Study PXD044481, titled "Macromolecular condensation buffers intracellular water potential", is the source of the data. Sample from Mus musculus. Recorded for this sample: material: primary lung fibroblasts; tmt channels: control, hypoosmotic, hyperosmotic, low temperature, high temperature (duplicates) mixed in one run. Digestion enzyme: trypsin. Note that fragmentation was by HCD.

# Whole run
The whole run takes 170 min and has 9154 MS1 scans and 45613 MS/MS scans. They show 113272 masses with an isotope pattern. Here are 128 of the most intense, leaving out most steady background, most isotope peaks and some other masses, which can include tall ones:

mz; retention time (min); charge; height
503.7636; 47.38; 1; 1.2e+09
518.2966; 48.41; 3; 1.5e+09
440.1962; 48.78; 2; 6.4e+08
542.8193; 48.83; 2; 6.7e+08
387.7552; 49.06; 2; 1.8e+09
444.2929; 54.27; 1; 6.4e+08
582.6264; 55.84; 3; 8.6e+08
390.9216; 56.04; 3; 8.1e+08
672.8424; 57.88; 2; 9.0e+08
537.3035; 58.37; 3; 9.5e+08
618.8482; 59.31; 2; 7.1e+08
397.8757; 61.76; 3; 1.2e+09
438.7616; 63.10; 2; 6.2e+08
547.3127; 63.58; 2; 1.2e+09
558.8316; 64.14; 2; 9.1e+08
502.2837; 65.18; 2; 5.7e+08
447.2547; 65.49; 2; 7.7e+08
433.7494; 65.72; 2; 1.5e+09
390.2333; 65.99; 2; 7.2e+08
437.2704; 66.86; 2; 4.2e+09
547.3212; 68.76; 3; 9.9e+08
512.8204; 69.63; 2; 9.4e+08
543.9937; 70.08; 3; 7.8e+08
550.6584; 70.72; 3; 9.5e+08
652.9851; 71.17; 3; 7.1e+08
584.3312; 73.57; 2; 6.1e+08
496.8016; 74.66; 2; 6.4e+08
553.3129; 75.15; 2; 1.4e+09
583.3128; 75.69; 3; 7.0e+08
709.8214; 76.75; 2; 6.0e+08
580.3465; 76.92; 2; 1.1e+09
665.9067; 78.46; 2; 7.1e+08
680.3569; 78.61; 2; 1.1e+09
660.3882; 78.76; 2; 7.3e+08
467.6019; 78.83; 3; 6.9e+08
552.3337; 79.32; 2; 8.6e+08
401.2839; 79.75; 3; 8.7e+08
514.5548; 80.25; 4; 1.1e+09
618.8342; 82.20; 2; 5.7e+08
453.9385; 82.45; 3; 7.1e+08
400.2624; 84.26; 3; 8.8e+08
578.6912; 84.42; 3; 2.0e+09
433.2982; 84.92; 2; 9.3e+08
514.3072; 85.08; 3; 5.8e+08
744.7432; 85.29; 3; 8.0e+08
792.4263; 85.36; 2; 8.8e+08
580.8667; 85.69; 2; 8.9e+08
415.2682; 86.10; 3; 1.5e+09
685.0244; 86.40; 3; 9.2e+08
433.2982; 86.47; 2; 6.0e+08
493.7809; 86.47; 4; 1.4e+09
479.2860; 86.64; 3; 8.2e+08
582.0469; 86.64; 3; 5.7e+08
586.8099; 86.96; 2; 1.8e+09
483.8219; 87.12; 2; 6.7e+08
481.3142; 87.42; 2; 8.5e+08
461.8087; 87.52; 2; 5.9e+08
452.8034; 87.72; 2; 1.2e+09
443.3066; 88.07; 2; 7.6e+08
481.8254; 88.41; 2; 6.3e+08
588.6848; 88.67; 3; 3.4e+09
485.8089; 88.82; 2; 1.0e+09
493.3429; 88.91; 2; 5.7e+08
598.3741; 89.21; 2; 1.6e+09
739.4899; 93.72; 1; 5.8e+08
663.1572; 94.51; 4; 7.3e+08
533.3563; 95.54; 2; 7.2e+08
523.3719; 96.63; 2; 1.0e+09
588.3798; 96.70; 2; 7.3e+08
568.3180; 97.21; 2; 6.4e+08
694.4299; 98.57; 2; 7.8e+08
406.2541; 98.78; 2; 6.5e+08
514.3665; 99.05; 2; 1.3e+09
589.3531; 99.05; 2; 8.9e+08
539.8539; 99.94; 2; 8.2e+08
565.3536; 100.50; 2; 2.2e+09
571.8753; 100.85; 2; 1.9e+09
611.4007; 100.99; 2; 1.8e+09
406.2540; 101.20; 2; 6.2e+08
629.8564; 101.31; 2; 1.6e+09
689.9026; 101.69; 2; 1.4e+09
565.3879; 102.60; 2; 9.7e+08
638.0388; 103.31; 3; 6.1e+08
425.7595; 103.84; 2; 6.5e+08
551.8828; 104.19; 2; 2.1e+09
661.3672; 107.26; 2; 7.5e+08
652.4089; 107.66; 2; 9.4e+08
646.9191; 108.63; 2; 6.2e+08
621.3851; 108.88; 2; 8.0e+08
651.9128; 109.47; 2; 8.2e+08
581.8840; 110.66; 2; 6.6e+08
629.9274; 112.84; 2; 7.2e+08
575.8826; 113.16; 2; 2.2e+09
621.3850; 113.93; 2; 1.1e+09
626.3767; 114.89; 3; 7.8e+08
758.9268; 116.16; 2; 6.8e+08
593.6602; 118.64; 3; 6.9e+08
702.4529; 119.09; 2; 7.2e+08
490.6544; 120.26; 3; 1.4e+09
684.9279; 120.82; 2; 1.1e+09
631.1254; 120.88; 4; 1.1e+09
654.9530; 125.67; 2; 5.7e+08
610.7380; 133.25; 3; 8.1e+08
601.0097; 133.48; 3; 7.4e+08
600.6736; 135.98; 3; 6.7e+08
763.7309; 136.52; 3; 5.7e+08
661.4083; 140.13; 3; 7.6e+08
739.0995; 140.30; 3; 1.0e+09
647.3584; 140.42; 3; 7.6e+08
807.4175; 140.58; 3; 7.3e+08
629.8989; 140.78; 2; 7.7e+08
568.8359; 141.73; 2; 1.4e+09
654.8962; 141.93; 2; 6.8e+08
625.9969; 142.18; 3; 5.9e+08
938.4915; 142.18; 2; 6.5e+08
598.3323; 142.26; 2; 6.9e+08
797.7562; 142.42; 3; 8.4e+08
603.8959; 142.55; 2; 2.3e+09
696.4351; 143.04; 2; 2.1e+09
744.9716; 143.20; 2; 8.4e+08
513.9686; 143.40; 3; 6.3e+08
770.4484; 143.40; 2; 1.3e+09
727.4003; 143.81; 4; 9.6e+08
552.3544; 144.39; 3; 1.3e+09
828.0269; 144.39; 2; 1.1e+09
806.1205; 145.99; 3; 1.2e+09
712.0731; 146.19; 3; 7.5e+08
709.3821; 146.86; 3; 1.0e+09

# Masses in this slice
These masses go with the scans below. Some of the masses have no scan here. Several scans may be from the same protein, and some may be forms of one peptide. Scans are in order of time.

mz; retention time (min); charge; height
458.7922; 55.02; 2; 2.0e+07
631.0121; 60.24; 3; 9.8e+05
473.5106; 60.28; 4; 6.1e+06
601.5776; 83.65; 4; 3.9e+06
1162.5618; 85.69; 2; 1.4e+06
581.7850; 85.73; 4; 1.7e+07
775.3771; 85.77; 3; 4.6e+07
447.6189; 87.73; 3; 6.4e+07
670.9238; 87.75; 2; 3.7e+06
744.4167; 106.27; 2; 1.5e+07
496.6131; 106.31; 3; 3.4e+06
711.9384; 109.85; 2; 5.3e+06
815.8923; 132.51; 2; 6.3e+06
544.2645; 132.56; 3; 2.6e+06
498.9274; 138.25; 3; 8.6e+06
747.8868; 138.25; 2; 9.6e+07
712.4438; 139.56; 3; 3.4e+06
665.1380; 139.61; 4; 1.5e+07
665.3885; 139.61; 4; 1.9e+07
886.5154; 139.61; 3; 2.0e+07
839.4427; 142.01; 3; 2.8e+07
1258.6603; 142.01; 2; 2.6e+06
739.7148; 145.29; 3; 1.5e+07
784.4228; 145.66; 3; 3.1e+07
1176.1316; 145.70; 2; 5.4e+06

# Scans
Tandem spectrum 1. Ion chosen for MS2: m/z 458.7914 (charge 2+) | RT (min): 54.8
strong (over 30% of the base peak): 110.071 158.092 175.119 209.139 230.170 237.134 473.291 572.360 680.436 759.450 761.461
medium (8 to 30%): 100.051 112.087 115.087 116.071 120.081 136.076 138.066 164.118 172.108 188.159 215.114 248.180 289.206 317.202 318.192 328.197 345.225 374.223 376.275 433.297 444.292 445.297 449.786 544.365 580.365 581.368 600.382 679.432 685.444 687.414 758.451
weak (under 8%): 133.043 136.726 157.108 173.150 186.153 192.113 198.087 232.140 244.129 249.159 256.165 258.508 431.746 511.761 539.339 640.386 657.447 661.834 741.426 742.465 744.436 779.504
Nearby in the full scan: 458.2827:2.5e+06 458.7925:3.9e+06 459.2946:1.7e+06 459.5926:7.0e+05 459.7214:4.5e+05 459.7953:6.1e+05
Best match: [+229.1629]-SGVVLGR (99%)
From: Epimerase family protein SDR39U1 (Sdr39u1, Q5M8N4)
Fragment assignments: 112.087: immonium R-NH3 | 157.108: y1-H2O | 158.092: y1-NH3 | 175.119: y1 | 215.114: y2-NH3 | 230.170: intact tag | 232.140: y2 | 256.165: GVV internal | 289.206: a1 | 317.202: b1 | 328.197: y3-NH3 | 345.225: y3 | 374.223: b2 | 444.292: y4 | 445.297: a3 | 449.786: parent-H2O²⁺ | 473.291: b3 | 544.365: a4 | 572.360: b4 | 600.382: y6 | 657.447: a5 | 685.444: b5 | 742.465: b6

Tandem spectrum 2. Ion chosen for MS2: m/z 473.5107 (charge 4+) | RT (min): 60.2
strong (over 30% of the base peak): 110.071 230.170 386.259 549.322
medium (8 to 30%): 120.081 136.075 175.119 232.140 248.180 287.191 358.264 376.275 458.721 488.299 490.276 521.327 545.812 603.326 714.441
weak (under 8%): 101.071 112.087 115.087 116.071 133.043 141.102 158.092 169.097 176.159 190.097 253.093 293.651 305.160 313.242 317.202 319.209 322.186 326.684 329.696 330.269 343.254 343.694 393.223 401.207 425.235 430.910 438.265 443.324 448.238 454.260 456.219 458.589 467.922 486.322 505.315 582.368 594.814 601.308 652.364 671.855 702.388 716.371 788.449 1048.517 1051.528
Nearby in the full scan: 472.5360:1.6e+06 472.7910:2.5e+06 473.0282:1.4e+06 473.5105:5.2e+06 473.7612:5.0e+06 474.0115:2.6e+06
Best match: [+229.1629]-GVYHDDK[+229.1629]QPAFR (99%)
From: Glucoside xylosyltransferase 1 (Gxylt1, Q3UHH8)
Fragment assignments: 101.071: immonium Q | 110.071: immonium H | 112.087: immonium R-NH3 | 120.081: immonium F | 136.075: immonium Y | 141.102: PA-CO internal | 158.092: y1-NH3 | 169.097: PA internal | 175.119: y1 | 230.170: intact tag | 253.093: HD internal | 287.191: b1 | 305.160: y2-NH3 | 322.186: y2 | 343.694: b4²⁺ | 358.264: a2 | 386.259: b2 | 393.223: y3 | 401.207: b5²⁺ | 425.235: b7³⁺ | 448.238: y9³⁺ | 458.721: b6²⁺ | 467.922: b8³⁺ | 486.322: K[+229.1629]Q internal | 488.299: y6²⁺ | 490.276: y4 | 521.327: a3 | 545.812: y7²⁺ | 549.322: b3 | 594.814: y8-NH3²⁺ | 601.308: y5-NH3 | 603.326: y8²⁺ | 671.855: y9²⁺ | 716.371: DDK[+229.1629]Q internal

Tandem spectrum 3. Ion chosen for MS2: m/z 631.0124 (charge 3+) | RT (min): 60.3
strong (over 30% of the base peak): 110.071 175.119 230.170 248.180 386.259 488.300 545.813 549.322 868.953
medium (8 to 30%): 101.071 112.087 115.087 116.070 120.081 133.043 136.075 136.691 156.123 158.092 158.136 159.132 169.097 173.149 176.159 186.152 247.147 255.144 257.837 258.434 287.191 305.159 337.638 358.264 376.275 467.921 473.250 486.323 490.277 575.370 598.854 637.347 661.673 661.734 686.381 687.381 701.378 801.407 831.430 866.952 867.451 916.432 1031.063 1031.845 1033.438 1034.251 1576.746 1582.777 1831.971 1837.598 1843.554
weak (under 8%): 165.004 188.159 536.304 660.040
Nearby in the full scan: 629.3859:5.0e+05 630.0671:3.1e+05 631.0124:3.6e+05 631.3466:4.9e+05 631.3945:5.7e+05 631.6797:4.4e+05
The same neutral mass as scan 2, in a different charge state and at about the same time. Shared peaks include scan 2's b1, b2, b3, y1, y4, y6²⁺ and y7²⁺.
Best match: [+229.1629]-GVYHDDK[+229.1629]QPAFR (99%)
From: Glucoside xylosyltransferase 1 (Gxylt1, Q3UHH8)
Fragment assignments: 101.071: immonium Q | 110.071: immonium H | 112.087: immonium R-NH3 | 120.081: immonium F | 136.075: immonium Y | 158.092: y1-NH3 | 169.097: PA internal | 175.119: y1 | 230.170: intact tag | 287.191: b1 | 305.159: y2-NH3 | 358.264: a2 | 386.259: b2 | 473.250: y4-NH3 | 486.323: K[+229.1629]Q internal | 488.300: y6²⁺ | 490.277: y4 | 545.813: y7²⁺ | 549.322: b3 | 637.347: b7²⁺ | 686.381: b4 | 701.378: b8²⁺ | 801.407: b5 | 916.432: b6

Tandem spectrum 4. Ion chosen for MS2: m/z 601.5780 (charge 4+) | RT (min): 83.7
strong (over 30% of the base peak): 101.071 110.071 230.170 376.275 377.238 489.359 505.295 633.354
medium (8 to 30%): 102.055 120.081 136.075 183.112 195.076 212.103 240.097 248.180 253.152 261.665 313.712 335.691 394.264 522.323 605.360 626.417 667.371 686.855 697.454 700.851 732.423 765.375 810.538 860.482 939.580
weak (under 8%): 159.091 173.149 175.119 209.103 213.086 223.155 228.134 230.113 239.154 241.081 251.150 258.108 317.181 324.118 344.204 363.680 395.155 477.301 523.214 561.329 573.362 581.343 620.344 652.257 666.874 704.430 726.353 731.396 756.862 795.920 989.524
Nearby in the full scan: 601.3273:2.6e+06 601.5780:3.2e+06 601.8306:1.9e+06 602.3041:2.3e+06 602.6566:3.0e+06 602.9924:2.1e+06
Best match: [+229.1629]-FQQVQEQM[+15.9949]EAEIAHLK[+229.1629] (90%)
From: Kinectin (Ktn1, Q61595)
Fragment assignments: 101.071: immonium Q | 102.055: immonium E | 110.071: immonium H | 120.081: immonium F | 209.103: AH internal | 223.155: HL-CO internal | 228.134: QV internal | 230.113: QE-CO internal | 230.170: intact tag | 240.097: QE-H2O internal | 251.150: HL internal | 258.108: QE internal | 313.712: y3²⁺ | 376.275: y1 | 377.238: b1 | 477.301: a2 | 489.359: y2 | 505.295: b2 | 561.329: y8-H2O²⁺ | 605.360: a3 | 626.417: y3 | 633.354: b3 | 697.454: y4 | 704.430: a4 | 732.423: b4 | 810.538: y5 | 860.482: b5 | 939.580: y6 | 989.524: b6

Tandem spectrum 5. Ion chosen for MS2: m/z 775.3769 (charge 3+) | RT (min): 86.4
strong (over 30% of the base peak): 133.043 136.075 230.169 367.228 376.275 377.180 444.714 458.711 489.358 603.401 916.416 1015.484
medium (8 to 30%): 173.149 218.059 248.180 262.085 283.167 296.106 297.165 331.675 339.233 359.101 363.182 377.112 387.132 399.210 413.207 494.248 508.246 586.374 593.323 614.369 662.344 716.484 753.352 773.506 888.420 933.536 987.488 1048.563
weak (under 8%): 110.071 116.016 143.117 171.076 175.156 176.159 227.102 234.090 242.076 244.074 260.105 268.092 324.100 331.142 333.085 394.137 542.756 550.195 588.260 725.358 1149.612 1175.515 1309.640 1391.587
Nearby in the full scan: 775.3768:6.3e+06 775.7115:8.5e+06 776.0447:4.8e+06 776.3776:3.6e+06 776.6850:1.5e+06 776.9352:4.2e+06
Best match: [+229.1629]-HPEC[+57.0215]YVC[+57.0215]TDC[+57.0215]GINLK[+229.1629] (99%)
From: PDZ and LIM domain protein 1 (Pdlim1, O70400)
Fragment assignments: 110.071: immonium H | 133.043: immonium C(cam) | 136.075: immonium Y | 218.059: C[+57.0215]G internal | 227.102: PE internal | 230.169: intact tag | 234.090: C[+57.0215]T-CO internal | 244.074: C[+57.0215]T-H2O internal | 260.105: VC[+57.0215] internal | 262.085: C[+57.0215]T internal | 296.106: C[+57.0215]Y-CO internal | 297.165: b3²⁺ | 324.100: C[+57.0215]Y internal | 331.142: C[+57.0215]GI internal | 333.085: DC[+57.0215]G internal | 339.233: a1 | 359.101: C[+57.0215]TD-H2O internal | 367.228: b1 | 376.275: y1 | 377.112: C[+57.0215]TD internal | 377.180: b4²⁺ | 387.132: PEC[+57.0215] internal | 458.711: b5²⁺ | 489.358: y2 | 508.246: b6²⁺ | 550.195: PEC[+57.0215]Y internal | 586.374: y3-NH3 | 588.260: b7²⁺ | 593.323: b3 | 603.401: y3 | 716.484: y4 | 725.358: a4 | 753.352: b4 | 773.506: y5 | 888.420: a5 | 916.416: b5 | 933.536: y6 | 987.488: a6 | 1015.484: b6 | 1048.563: y7 | 1149.612: y8 | 1175.515: b7 | 1309.640: y9 | 1391.587: b9

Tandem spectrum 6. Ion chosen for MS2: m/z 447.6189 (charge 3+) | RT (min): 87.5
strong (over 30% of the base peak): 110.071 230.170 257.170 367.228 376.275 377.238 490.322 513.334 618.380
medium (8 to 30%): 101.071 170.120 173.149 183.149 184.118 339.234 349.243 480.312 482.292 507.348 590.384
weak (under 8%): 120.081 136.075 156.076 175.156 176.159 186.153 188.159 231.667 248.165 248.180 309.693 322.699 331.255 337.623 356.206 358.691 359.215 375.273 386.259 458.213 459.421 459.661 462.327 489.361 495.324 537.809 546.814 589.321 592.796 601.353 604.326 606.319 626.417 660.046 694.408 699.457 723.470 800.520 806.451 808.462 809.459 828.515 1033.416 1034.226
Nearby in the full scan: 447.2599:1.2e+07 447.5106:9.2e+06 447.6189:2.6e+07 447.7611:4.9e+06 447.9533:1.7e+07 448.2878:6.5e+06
Best match: [+229.1629]-FLQPIHK[+229.1629] (99%)
From: Protein transport protein Sec23B (Sec23b, Q9D662)
Fragment assignments: 101.071: immonium Q | 110.071: immonium H | 120.081: immonium F | 230.170: intact tag | 257.170: y2²⁺ | 349.243: a1 | 376.275: y1 | 377.238: b1 | 462.327: a2 | 490.322: b2 | 495.324: y2-H2O | 513.334: y2 | 590.384: a3 | 601.353: b3-NH3 | 618.380: b3 | 626.417: y3 | 723.470: y4 | 800.520: a5 | 828.515: b5

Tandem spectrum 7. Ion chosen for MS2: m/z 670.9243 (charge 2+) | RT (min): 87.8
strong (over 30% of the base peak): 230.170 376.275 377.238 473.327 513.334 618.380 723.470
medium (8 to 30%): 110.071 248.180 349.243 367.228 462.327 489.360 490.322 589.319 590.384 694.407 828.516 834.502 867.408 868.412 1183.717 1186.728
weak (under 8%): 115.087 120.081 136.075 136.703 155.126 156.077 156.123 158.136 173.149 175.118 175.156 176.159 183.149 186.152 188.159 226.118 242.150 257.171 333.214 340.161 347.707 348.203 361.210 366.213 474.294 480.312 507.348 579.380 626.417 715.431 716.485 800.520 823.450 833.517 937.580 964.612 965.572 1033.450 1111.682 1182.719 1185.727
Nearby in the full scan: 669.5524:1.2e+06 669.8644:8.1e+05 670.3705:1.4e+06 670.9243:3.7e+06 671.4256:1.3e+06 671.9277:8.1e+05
Same neutral mass as scan 6, at another charge and at about the same time. Shared peaks include that scan's b1, b2, b3, b5, y1, y2, y3 and y4.
Best match: [+229.1629]-FLQPIHK[+229.1629] (99%)
From: Protein transport protein Sec23B (Sec23b, Q9D662)
Fragment assignments: 110.071: immonium H | 120.081: immonium F | 226.118: QP internal | 230.170: intact tag | 242.150: LQ internal | 348.203: PIH internal | 349.243: a1 | 376.275: y1 | 377.238: b1 | 462.327: a2 | 490.322: b2 | 513.334: y2 | 590.384: a3 | 618.380: b3 | 626.417: y3 | 715.431: b4 | 723.470: y4 | 800.520: a5 | 828.516: b5 | 834.502: y5-NH3 | 937.580: a6 | 964.612: y6 | 965.572: b6

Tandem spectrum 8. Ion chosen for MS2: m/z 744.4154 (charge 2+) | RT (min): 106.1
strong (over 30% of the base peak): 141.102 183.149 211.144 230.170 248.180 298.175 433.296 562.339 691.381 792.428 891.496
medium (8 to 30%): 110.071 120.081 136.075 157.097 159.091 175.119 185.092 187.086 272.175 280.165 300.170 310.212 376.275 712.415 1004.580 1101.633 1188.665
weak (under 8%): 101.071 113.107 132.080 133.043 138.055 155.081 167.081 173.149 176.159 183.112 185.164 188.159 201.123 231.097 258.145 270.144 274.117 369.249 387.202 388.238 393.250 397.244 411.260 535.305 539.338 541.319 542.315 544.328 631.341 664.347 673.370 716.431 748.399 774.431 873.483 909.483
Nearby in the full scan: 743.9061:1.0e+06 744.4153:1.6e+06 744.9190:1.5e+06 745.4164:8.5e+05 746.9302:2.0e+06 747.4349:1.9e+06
Best match: IWSPLVTEEGK[+229.1629] (99%)
From: PDZ and LIM domain protein 1 (Pdlim1, O70400)
Fragment assignments: 157.097: SP-CO internal | 159.091: immonium W | 167.081: SP-H2O internal | 183.112: VT-H2O internal | 183.149: PL-CO internal | 185.092: SP internal | 201.123: VT internal | 211.144: PL internal | 230.170: intact tag | 231.097: TE internal | 272.175: a2 | 274.117: WS internal | 280.165: SPL-H2O internal | 298.175: SPL internal | 300.170: b2 | 310.212: PLV internal | 376.275: y1 | 387.202: b3 | 397.244: SPLV internal | 411.260: PLVT internal | 433.296: y2 | 542.315: y8-H2O²⁺ | 544.328: y3-H2O | 562.339: y3 | 673.370: y4-H2O | 691.381: y4 | 792.428: y5 | 873.483: y6-H2O | 891.496: y6 | 1004.580: y7 | 1101.633: y8 | 1188.665: y9

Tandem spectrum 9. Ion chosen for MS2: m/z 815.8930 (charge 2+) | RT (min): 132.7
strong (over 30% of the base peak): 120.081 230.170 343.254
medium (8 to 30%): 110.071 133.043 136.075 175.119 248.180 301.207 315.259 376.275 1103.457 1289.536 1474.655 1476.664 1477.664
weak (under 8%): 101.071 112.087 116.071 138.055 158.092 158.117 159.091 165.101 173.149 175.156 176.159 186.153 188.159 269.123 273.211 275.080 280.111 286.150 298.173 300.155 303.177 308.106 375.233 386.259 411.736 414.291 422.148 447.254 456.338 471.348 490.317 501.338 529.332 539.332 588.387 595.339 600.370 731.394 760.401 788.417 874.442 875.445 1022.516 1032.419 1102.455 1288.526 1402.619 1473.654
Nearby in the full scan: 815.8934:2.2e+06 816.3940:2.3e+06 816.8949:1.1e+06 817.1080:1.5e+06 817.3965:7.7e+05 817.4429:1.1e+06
Best match: [+229.1629]-LWAC[+57.0215]NFC[+57.0215]FQR (99%)
From: Protein transport protein Sec23B (Sec23b, Q9D662)
Fragment assignments: 101.071: immonium Q | 112.087: immonium R-NH3 | 120.081: immonium F | 133.043: immonium C(cam) | 158.092: y1-NH3 | 159.091: immonium W | 175.119: y1 | 230.170: intact tag | 286.150: y2-NH3 | 303.177: y2 | 315.259: a1 | 343.254: b1 | 422.148: C[+57.0215]NF internal | 501.338: a2 | 529.332: b2 | 600.370: b3 | 760.401: b4 | 874.442: b5 | 875.445: b5 iso1 | 1102.455: y8 | 1288.526: y9

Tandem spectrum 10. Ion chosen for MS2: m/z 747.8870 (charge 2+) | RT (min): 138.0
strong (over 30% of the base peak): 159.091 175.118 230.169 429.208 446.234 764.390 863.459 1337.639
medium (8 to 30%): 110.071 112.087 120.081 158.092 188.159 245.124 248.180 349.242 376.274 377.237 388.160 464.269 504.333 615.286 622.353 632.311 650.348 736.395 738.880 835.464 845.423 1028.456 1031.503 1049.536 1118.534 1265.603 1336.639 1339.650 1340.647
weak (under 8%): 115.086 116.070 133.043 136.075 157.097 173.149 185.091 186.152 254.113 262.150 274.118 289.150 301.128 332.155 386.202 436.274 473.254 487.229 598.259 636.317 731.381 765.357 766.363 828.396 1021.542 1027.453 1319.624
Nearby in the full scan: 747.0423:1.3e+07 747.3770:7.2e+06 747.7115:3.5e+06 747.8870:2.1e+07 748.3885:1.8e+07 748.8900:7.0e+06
Best match: [+229.1629]-FSWNVWPSSR (99%)
From: Protein transport protein Sec23B (Sec23b, Q9D662) (or a close relative)
Fragment assignments: 112.087: immonium R-NH3 | 120.081: immonium F | 157.097: PS-CO internal | 158.092: y1-NH3 | 159.091: immonium W | 175.118: y1 | 185.091: PS internal | 230.169: intact tag | 245.124: y2-NH3 | 262.150: y2 | 274.118: SW internal | 301.128: WN internal | 332.155: y3-NH3 | 349.242: a1 | 377.237: b1 | 388.160: SWN internal | 429.208: y4-NH3 | 436.274: a2 | 446.234: y4 | 464.269: b2 | 487.229: SWNV internal | 615.286: y5-NH3 | 622.353: a3 | 632.311: y5 | 650.348: b3 | 731.381: y6 | 736.395: a4 | 738.880: parent-H2O²⁺ | 764.390: b4 | 828.396: y7-NH3 | 835.464: a5 | 845.423: y7 | 863.459: b5 | 1021.542: a6 | 1031.503: y8 | 1049.536: b6 | 1118.534: y9
Likely interfering peptide: [+229.1629]-DAGYEFDIC[+57.0215]FTSVQK[+229.1629] [z=3] - 376.274: y1 | 473.254: b3 | 504.333: y2 | 636.317: b4 | 765.357: b5 | 1027.453: b7

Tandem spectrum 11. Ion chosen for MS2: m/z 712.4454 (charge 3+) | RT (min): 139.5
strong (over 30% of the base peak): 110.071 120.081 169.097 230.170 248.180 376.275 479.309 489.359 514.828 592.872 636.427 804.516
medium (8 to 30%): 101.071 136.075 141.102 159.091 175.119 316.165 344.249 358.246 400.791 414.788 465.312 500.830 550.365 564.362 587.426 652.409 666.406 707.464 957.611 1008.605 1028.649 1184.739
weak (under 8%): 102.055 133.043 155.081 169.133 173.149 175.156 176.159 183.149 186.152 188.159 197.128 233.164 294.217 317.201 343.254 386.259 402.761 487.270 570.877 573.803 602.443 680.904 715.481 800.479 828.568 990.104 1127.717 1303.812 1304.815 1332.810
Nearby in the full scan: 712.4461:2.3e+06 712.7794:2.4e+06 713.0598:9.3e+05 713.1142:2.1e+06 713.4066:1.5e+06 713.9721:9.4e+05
Best match: [+229.1629]-K[+229.1629]QIEAVGFPAFIK[+229.1629] (99%)
From: Copper-transporting ATPase 1 (Atp7a, Q64430)
Fragment assignments: 101.071: immonium Q | 102.055: immonium E | 120.081: immonium F | 141.102: PA-CO internal | 169.097: PA internal | 230.170: intact tag | 294.217: b1²⁺ | 316.165: FPA internal | 358.246: b2²⁺ | 376.275: y1 | 402.761: y5²⁺ | 414.788: b3²⁺ | 479.309: b4²⁺ | 489.359: y2 | 514.828: b5²⁺ | 564.362: b6²⁺ | 587.426: b1 | 592.872: b7²⁺ | 636.427: y3 | 666.406: b8²⁺ | 707.464: y4 | 715.481: b2 | 804.516: y5 | 828.568: b3 | 957.611: b4 | 1008.605: y7 | 1028.649: b5 | 1127.717: b6 | 1184.739: b7

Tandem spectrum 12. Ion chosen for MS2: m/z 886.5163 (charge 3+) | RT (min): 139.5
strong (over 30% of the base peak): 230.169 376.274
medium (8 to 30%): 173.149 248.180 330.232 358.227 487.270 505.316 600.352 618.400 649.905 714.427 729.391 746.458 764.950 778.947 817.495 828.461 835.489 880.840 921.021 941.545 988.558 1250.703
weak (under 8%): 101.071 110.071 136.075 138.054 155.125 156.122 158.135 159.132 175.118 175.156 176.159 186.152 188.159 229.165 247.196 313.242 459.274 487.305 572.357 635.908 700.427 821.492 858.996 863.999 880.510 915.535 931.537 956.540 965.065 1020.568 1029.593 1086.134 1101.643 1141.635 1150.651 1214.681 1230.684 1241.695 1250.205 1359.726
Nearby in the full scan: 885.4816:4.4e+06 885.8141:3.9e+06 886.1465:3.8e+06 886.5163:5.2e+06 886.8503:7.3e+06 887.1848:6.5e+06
Best match: [+229.1629]-QEIEVLK[+229.1629]EEIGNAQLEK[+229.1629] (99%)
From: Kinectin (Ktn1, Q61595)
Fragment assignments: 101.071: immonium Q | 230.169: intact tag | 330.232: a1 | 358.227: b1 | 376.274: y1 | 459.274: a2 | 487.270: b2 | 487.305: y2-H2O | 505.316: y2 | 572.357: a3 | 600.352: b3 | 618.400: y3 | 649.905: b7²⁺ | 714.427: b8²⁺ | 729.391: b4 | 746.458: y4 | 778.947: b9²⁺ | 817.495: y5 | 828.461: b5 | 835.489: b10²⁺ | 858.996: y11²⁺ | 863.999: b11²⁺ | 880.510: parent-H2O³⁺ | 880.840: parent-NH3³⁺ | 915.535: y12²⁺ | 921.021: b12²⁺ | 931.537: y6 | 941.545: b6 | 956.540: b13²⁺ | 965.065: y13²⁺ | 988.558: y7 | 1020.568: b14²⁺ | 1029.593: y14²⁺ | 1086.134: y15²⁺ | 1101.643: y8 | 1141.635: b16²⁺ | 1150.651: y16²⁺ | 1230.684: y9 | 1359.726: y10

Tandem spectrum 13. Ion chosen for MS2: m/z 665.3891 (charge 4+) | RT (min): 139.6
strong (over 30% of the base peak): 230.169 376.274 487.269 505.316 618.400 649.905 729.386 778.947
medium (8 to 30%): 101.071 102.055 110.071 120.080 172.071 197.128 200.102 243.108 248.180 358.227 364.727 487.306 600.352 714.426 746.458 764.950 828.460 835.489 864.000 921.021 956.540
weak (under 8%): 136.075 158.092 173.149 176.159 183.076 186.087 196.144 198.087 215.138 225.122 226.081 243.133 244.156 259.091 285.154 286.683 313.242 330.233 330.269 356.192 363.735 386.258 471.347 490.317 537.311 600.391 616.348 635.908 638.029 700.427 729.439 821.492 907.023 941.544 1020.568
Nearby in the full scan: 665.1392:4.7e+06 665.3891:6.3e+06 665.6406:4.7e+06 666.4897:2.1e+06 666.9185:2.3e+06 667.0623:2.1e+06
Best match: [+229.1629]-QEIEVLK[+229.1629]EEIGNAQLEK[+229.1629] selected as M+1 (99%)
From: Kinectin (Ktn1, Q61595)
Fragment assignments: 101.071: immonium Q | 102.055: immonium E | 158.092: NA-CO internal | 172.071: GN internal | 186.087: NA internal | 200.102: AQ internal | 215.138: EI-CO internal | 225.122: EI-H2O internal | 230.169: intact tag | 243.108: GNA internal | 243.133: EI internal | 244.156: y2-H2O²⁺ | 259.091: EE internal | 285.154: IGN internal | 330.233: a1 | 356.192: IGNA internal | 358.227: b1 | 364.727: y4-H2O²⁺ | 376.274: y1 | 471.347: LK[+229.1629] internal | 487.269: b2 | 487.306: y2-H2O | 505.316: y2 | 600.352: b3 | 600.391: y3-H2O | 616.348: K[+229.1629]EE internal | 618.400: y3 | 649.905: b7²⁺ | 714.426: b8²⁺ | 746.458: y4 | 778.947: b9²⁺ | 828.460: b5 | 835.489: b10²⁺ | 864.000: b11²⁺ | 907.023: y12-NH3²⁺ | 921.021: b12²⁺ | 941.544: b6 | 956.540: b13²⁺ | 1020.568: b14²⁺

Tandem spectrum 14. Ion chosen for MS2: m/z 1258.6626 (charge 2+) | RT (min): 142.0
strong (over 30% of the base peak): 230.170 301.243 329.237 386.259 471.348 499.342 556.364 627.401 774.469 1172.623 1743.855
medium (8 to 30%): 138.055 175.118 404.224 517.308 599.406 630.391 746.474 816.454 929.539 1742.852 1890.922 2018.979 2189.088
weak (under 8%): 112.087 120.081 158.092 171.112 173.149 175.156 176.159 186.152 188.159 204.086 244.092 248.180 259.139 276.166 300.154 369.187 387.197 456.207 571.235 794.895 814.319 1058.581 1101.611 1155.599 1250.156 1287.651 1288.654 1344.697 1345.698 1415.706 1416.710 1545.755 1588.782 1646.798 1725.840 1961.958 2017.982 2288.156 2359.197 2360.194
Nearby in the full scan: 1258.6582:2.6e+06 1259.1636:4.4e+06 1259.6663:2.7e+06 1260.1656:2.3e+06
Best match: [+229.1629]-VGIGAFPTEQDNEIGELLQTR (99%)
From: Adenylosuccinate synthetase isozyme 2 (Adss2, P46664)
Fragment assignments: 112.087: immonium R-NH3 | 120.081: immonium F | 158.092: y1-NH3 | 171.112: GI internal | 175.118: y1 | 230.170: intact tag | 244.092: QD internal | 259.139: y2-NH3 | 276.166: y2 | 300.154: EIG internal | 301.243: a1 | 329.237: b1 | 386.259: b2 | 387.197: y3-NH3 | 404.224: y3 | 456.207: PTEQ internal | 471.348: a3 | 499.342: b3 | 517.308: y4 | 556.364: b4 | 571.235: PTEQD internal | 599.406: a5 | 627.401: b5 | 630.391: y5 | 746.474: a6 | 774.469: b6 | 816.454: y7 | 929.539: y8 | 1058.581: y9 | 1101.611: b9 | 1155.599: y10-NH3 | 1172.623: y10 | 1250.156: parent-NH3²⁺ | 1287.651: y11 | 1288.654: y11 iso1 | 1344.697: b11 | 1345.698: b11 iso1 | 1415.706: y12 | 1416.710: y12 iso1 | 1742.852: y15 | 1743.855: y15 iso1 | 2017.982: y18

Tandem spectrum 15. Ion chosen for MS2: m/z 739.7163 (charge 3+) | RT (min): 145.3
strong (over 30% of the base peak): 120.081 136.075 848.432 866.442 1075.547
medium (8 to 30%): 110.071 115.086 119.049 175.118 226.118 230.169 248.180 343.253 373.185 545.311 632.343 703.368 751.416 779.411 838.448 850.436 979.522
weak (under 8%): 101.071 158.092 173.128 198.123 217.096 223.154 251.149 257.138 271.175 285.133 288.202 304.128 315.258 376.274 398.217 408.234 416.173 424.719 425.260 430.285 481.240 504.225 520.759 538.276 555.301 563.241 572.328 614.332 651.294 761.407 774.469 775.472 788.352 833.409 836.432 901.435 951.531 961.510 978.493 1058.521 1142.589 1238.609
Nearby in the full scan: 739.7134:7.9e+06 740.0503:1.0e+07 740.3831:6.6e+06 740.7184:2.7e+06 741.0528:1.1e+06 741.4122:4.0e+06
Best match: [+229.1629]-LSDSFSLYPQFMFHLR (99%)
From: Protein transport protein Sec23B (Sec23b, Q9D662)
Fragment assignments: 101.071: immonium Q | 110.071: immonium H | 120.081: immonium F | 136.075: immonium Y | 158.092: y1-NH3 | 175.118: y1 | 198.123: PQ-CO internal | 223.154: HL-CO internal | 226.118: PQ internal | 230.169: intact tag | 251.149: HL internal | 257.138: FH-CO internal | 271.175: y2-NH3 | 285.133: FH internal | 288.202: y2 | 315.258: a1 | 343.253: b1 | 373.185: PQF internal | 398.217: FHL internal | 408.234: y3-NH3 | 416.173: MFH internal | 425.260: y3 | 430.285: b2 | 481.240: y7-NH3²⁺ | 504.225: PQFM internal | 538.276: y8²⁺ | 545.311: b3 | 555.301: y4-NH3 | 563.241: FMFH internal | 572.328: y4 | 614.332: b4-H2O | 632.343: b4 | 651.294: PQFMF internal | 703.368: y5 | 751.416: a5 | 761.407: b5-H2O | 779.411: b5 | 788.352: PQFMFH internal | 833.409: y6-NH3 | 838.448: a6 | 848.432: b6-H2O | 850.436: y6 | 866.442: b6 | 951.531: a7 | 961.510: b7-H2O | 978.493: y7 | 979.522: b7 | 1058.521: y8-NH3 | 1075.547: y8 | 1142.589: b8 | 1238.609: y9

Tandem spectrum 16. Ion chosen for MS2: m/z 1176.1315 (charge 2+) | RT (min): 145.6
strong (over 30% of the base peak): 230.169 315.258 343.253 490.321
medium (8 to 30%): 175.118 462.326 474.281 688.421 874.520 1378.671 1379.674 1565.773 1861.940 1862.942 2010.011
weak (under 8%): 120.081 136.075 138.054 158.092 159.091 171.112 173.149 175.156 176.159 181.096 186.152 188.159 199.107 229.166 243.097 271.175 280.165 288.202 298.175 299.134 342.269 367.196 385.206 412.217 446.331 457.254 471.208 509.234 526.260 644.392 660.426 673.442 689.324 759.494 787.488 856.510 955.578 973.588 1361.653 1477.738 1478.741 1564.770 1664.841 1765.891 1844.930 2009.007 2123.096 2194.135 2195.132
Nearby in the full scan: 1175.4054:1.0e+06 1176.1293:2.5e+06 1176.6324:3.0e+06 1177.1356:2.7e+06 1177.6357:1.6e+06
Best match: [+229.1629]-LFPTVSVPSNLNYSEWLR (99%)
From: Kinectin (Ktn1, Q61595)
Fragment assignments: 120.081: immonium F | 136.075: immonium Y | 158.092: y1-NH3 | 159.091: immonium W | 171.112: PT-CO internal | 175.118: y1 | 181.096: PT-H2O internal | 199.107: PT internal | 230.169: intact tag | 271.175: y2-NH3 | 280.165: PTV-H2O internal | 288.202: y2 | 298.175: PTV internal | 299.134: PSN internal | 315.258: a1 | 343.253: b1 | 385.206: PTVS internal | 412.217: PSNL internal | 457.254: y3-NH3 | 462.326: a2 | 474.281: y3 | 490.321: b2 | 526.260: PSNLN internal | 660.426: a4 | 688.421: b4 | 689.324: PSNLNY internal | 759.494: a5 | 787.488: b5 | 856.510: b6-H2O | 874.520: b6 | 955.578: b7-H2O | 973.588: b7 | 1361.653: y11-NH3 | 1378.671: y11 | 1379.674: y11 iso1 | 1477.738: y12 | 1478.741: y12 iso1 | 1564.770: y13 | 1565.773: y13 iso1 | 1861.940: y16 | 2009.007: y17

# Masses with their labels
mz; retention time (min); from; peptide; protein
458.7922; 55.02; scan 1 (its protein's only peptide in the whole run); [+229.1629]-SGVVLGR; Sdr39u1 (rests on one peptide)
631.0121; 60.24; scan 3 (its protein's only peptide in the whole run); [+229.1629]-GVYHDDK[+229.1629]QPAFR; Gxylt1 (rests on one peptide)
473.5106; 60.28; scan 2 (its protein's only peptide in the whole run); [+229.1629]-GVYHDDK[+229.1629]QPAFR; Gxylt1 (rests on one peptide)
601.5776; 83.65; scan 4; [+229.1629]-FQQVQEQM[+15.9949]EAEIAHLK[+229.1629]; Ktn1
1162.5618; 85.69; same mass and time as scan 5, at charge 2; [+229.1629]-HPEC[+57.0215]YVC[+57.0215]TDC[+57.0215]GINLK[+229.1629]; Pdlim1
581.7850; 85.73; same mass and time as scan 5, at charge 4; [+229.1629]-HPEC[+57.0215]YVC[+57.0215]TDC[+57.0215]GINLK[+229.1629]; Pdlim1
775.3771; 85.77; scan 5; [+229.1629]-HPEC[+57.0215]YVC[+57.0215]TDC[+57.0215]GINLK[+229.1629]; Pdlim1
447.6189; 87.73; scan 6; [+229.1629]-FLQPIHK[+229.1629]; Sec23b
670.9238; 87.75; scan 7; [+229.1629]-FLQPIHK[+229.1629]; Sec23b
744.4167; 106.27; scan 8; IWSPLVTEEGK[+229.1629]; Pdlim1
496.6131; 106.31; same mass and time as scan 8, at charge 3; IWSPLVTEEGK[+229.1629]; Pdlim1
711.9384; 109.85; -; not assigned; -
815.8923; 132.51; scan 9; [+229.1629]-LWAC[+57.0215]NFC[+57.0215]FQR; Sec23b
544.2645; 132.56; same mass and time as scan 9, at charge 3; [+229.1629]-LWAC[+57.0215]NFC[+57.0215]FQR; Sec23b
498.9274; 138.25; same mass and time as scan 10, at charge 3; [+229.1629]-FSWNVWPSSR; Sec23b (or a close relative)
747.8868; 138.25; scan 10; [+229.1629]-FSWNVWPSSR; Sec23b (or a close relative)
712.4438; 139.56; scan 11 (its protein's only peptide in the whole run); [+229.1629]-K[+229.1629]QIEAVGFPAFIK[+229.1629]; Atp7a (rests on one peptide)
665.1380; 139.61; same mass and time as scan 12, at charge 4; [+229.1629]-QEIEVLK[+229.1629]EEIGNAQLEK[+229.1629]; Ktn1
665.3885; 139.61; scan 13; [+229.1629]-QEIEVLK[+229.1629]EEIGNAQLEK[+229.1629] selected as M+1; Ktn1
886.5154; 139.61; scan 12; [+229.1629]-QEIEVLK[+229.1629]EEIGNAQLEK[+229.1629]; Ktn1
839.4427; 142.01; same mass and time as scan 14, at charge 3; [+229.1629]-VGIGAFPTEQDNEIGELLQTR; Adss2
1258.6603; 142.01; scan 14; [+229.1629]-VGIGAFPTEQDNEIGELLQTR; Adss2
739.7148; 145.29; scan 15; [+229.1629]-LSDSFSLYPQFMFHLR; Sec23b
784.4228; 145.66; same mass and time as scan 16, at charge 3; [+229.1629]-LFPTVSVPSNLNYSEWLR; Ktn1
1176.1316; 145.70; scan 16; [+229.1629]-LFPTVSVPSNLNYSEWLR; Ktn1

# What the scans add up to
- Scans 4, 12, 13 and 16: 3 peptides of Kinectin (Ktn1, Q61595). These scans cover residues 411-426, 839-855 and 1055-1072 of its 1327 residues.
- Scans 5 and 8: 2 peptides of PDZ and LIM domain protein 1 (Pdlim1, O70400). These scans cover residues 88-98 and 278-292 of its 327 residues.
- Scans 6, 7, 9, 10 and 15: 4 peptides of Protein transport protein Sec23B (Sec23b, Q9D662). These scans cover residues 19-28, 82-91, 231-237 and 572-587 of its 767 residues. 1 of the peptides could also come from a close relative.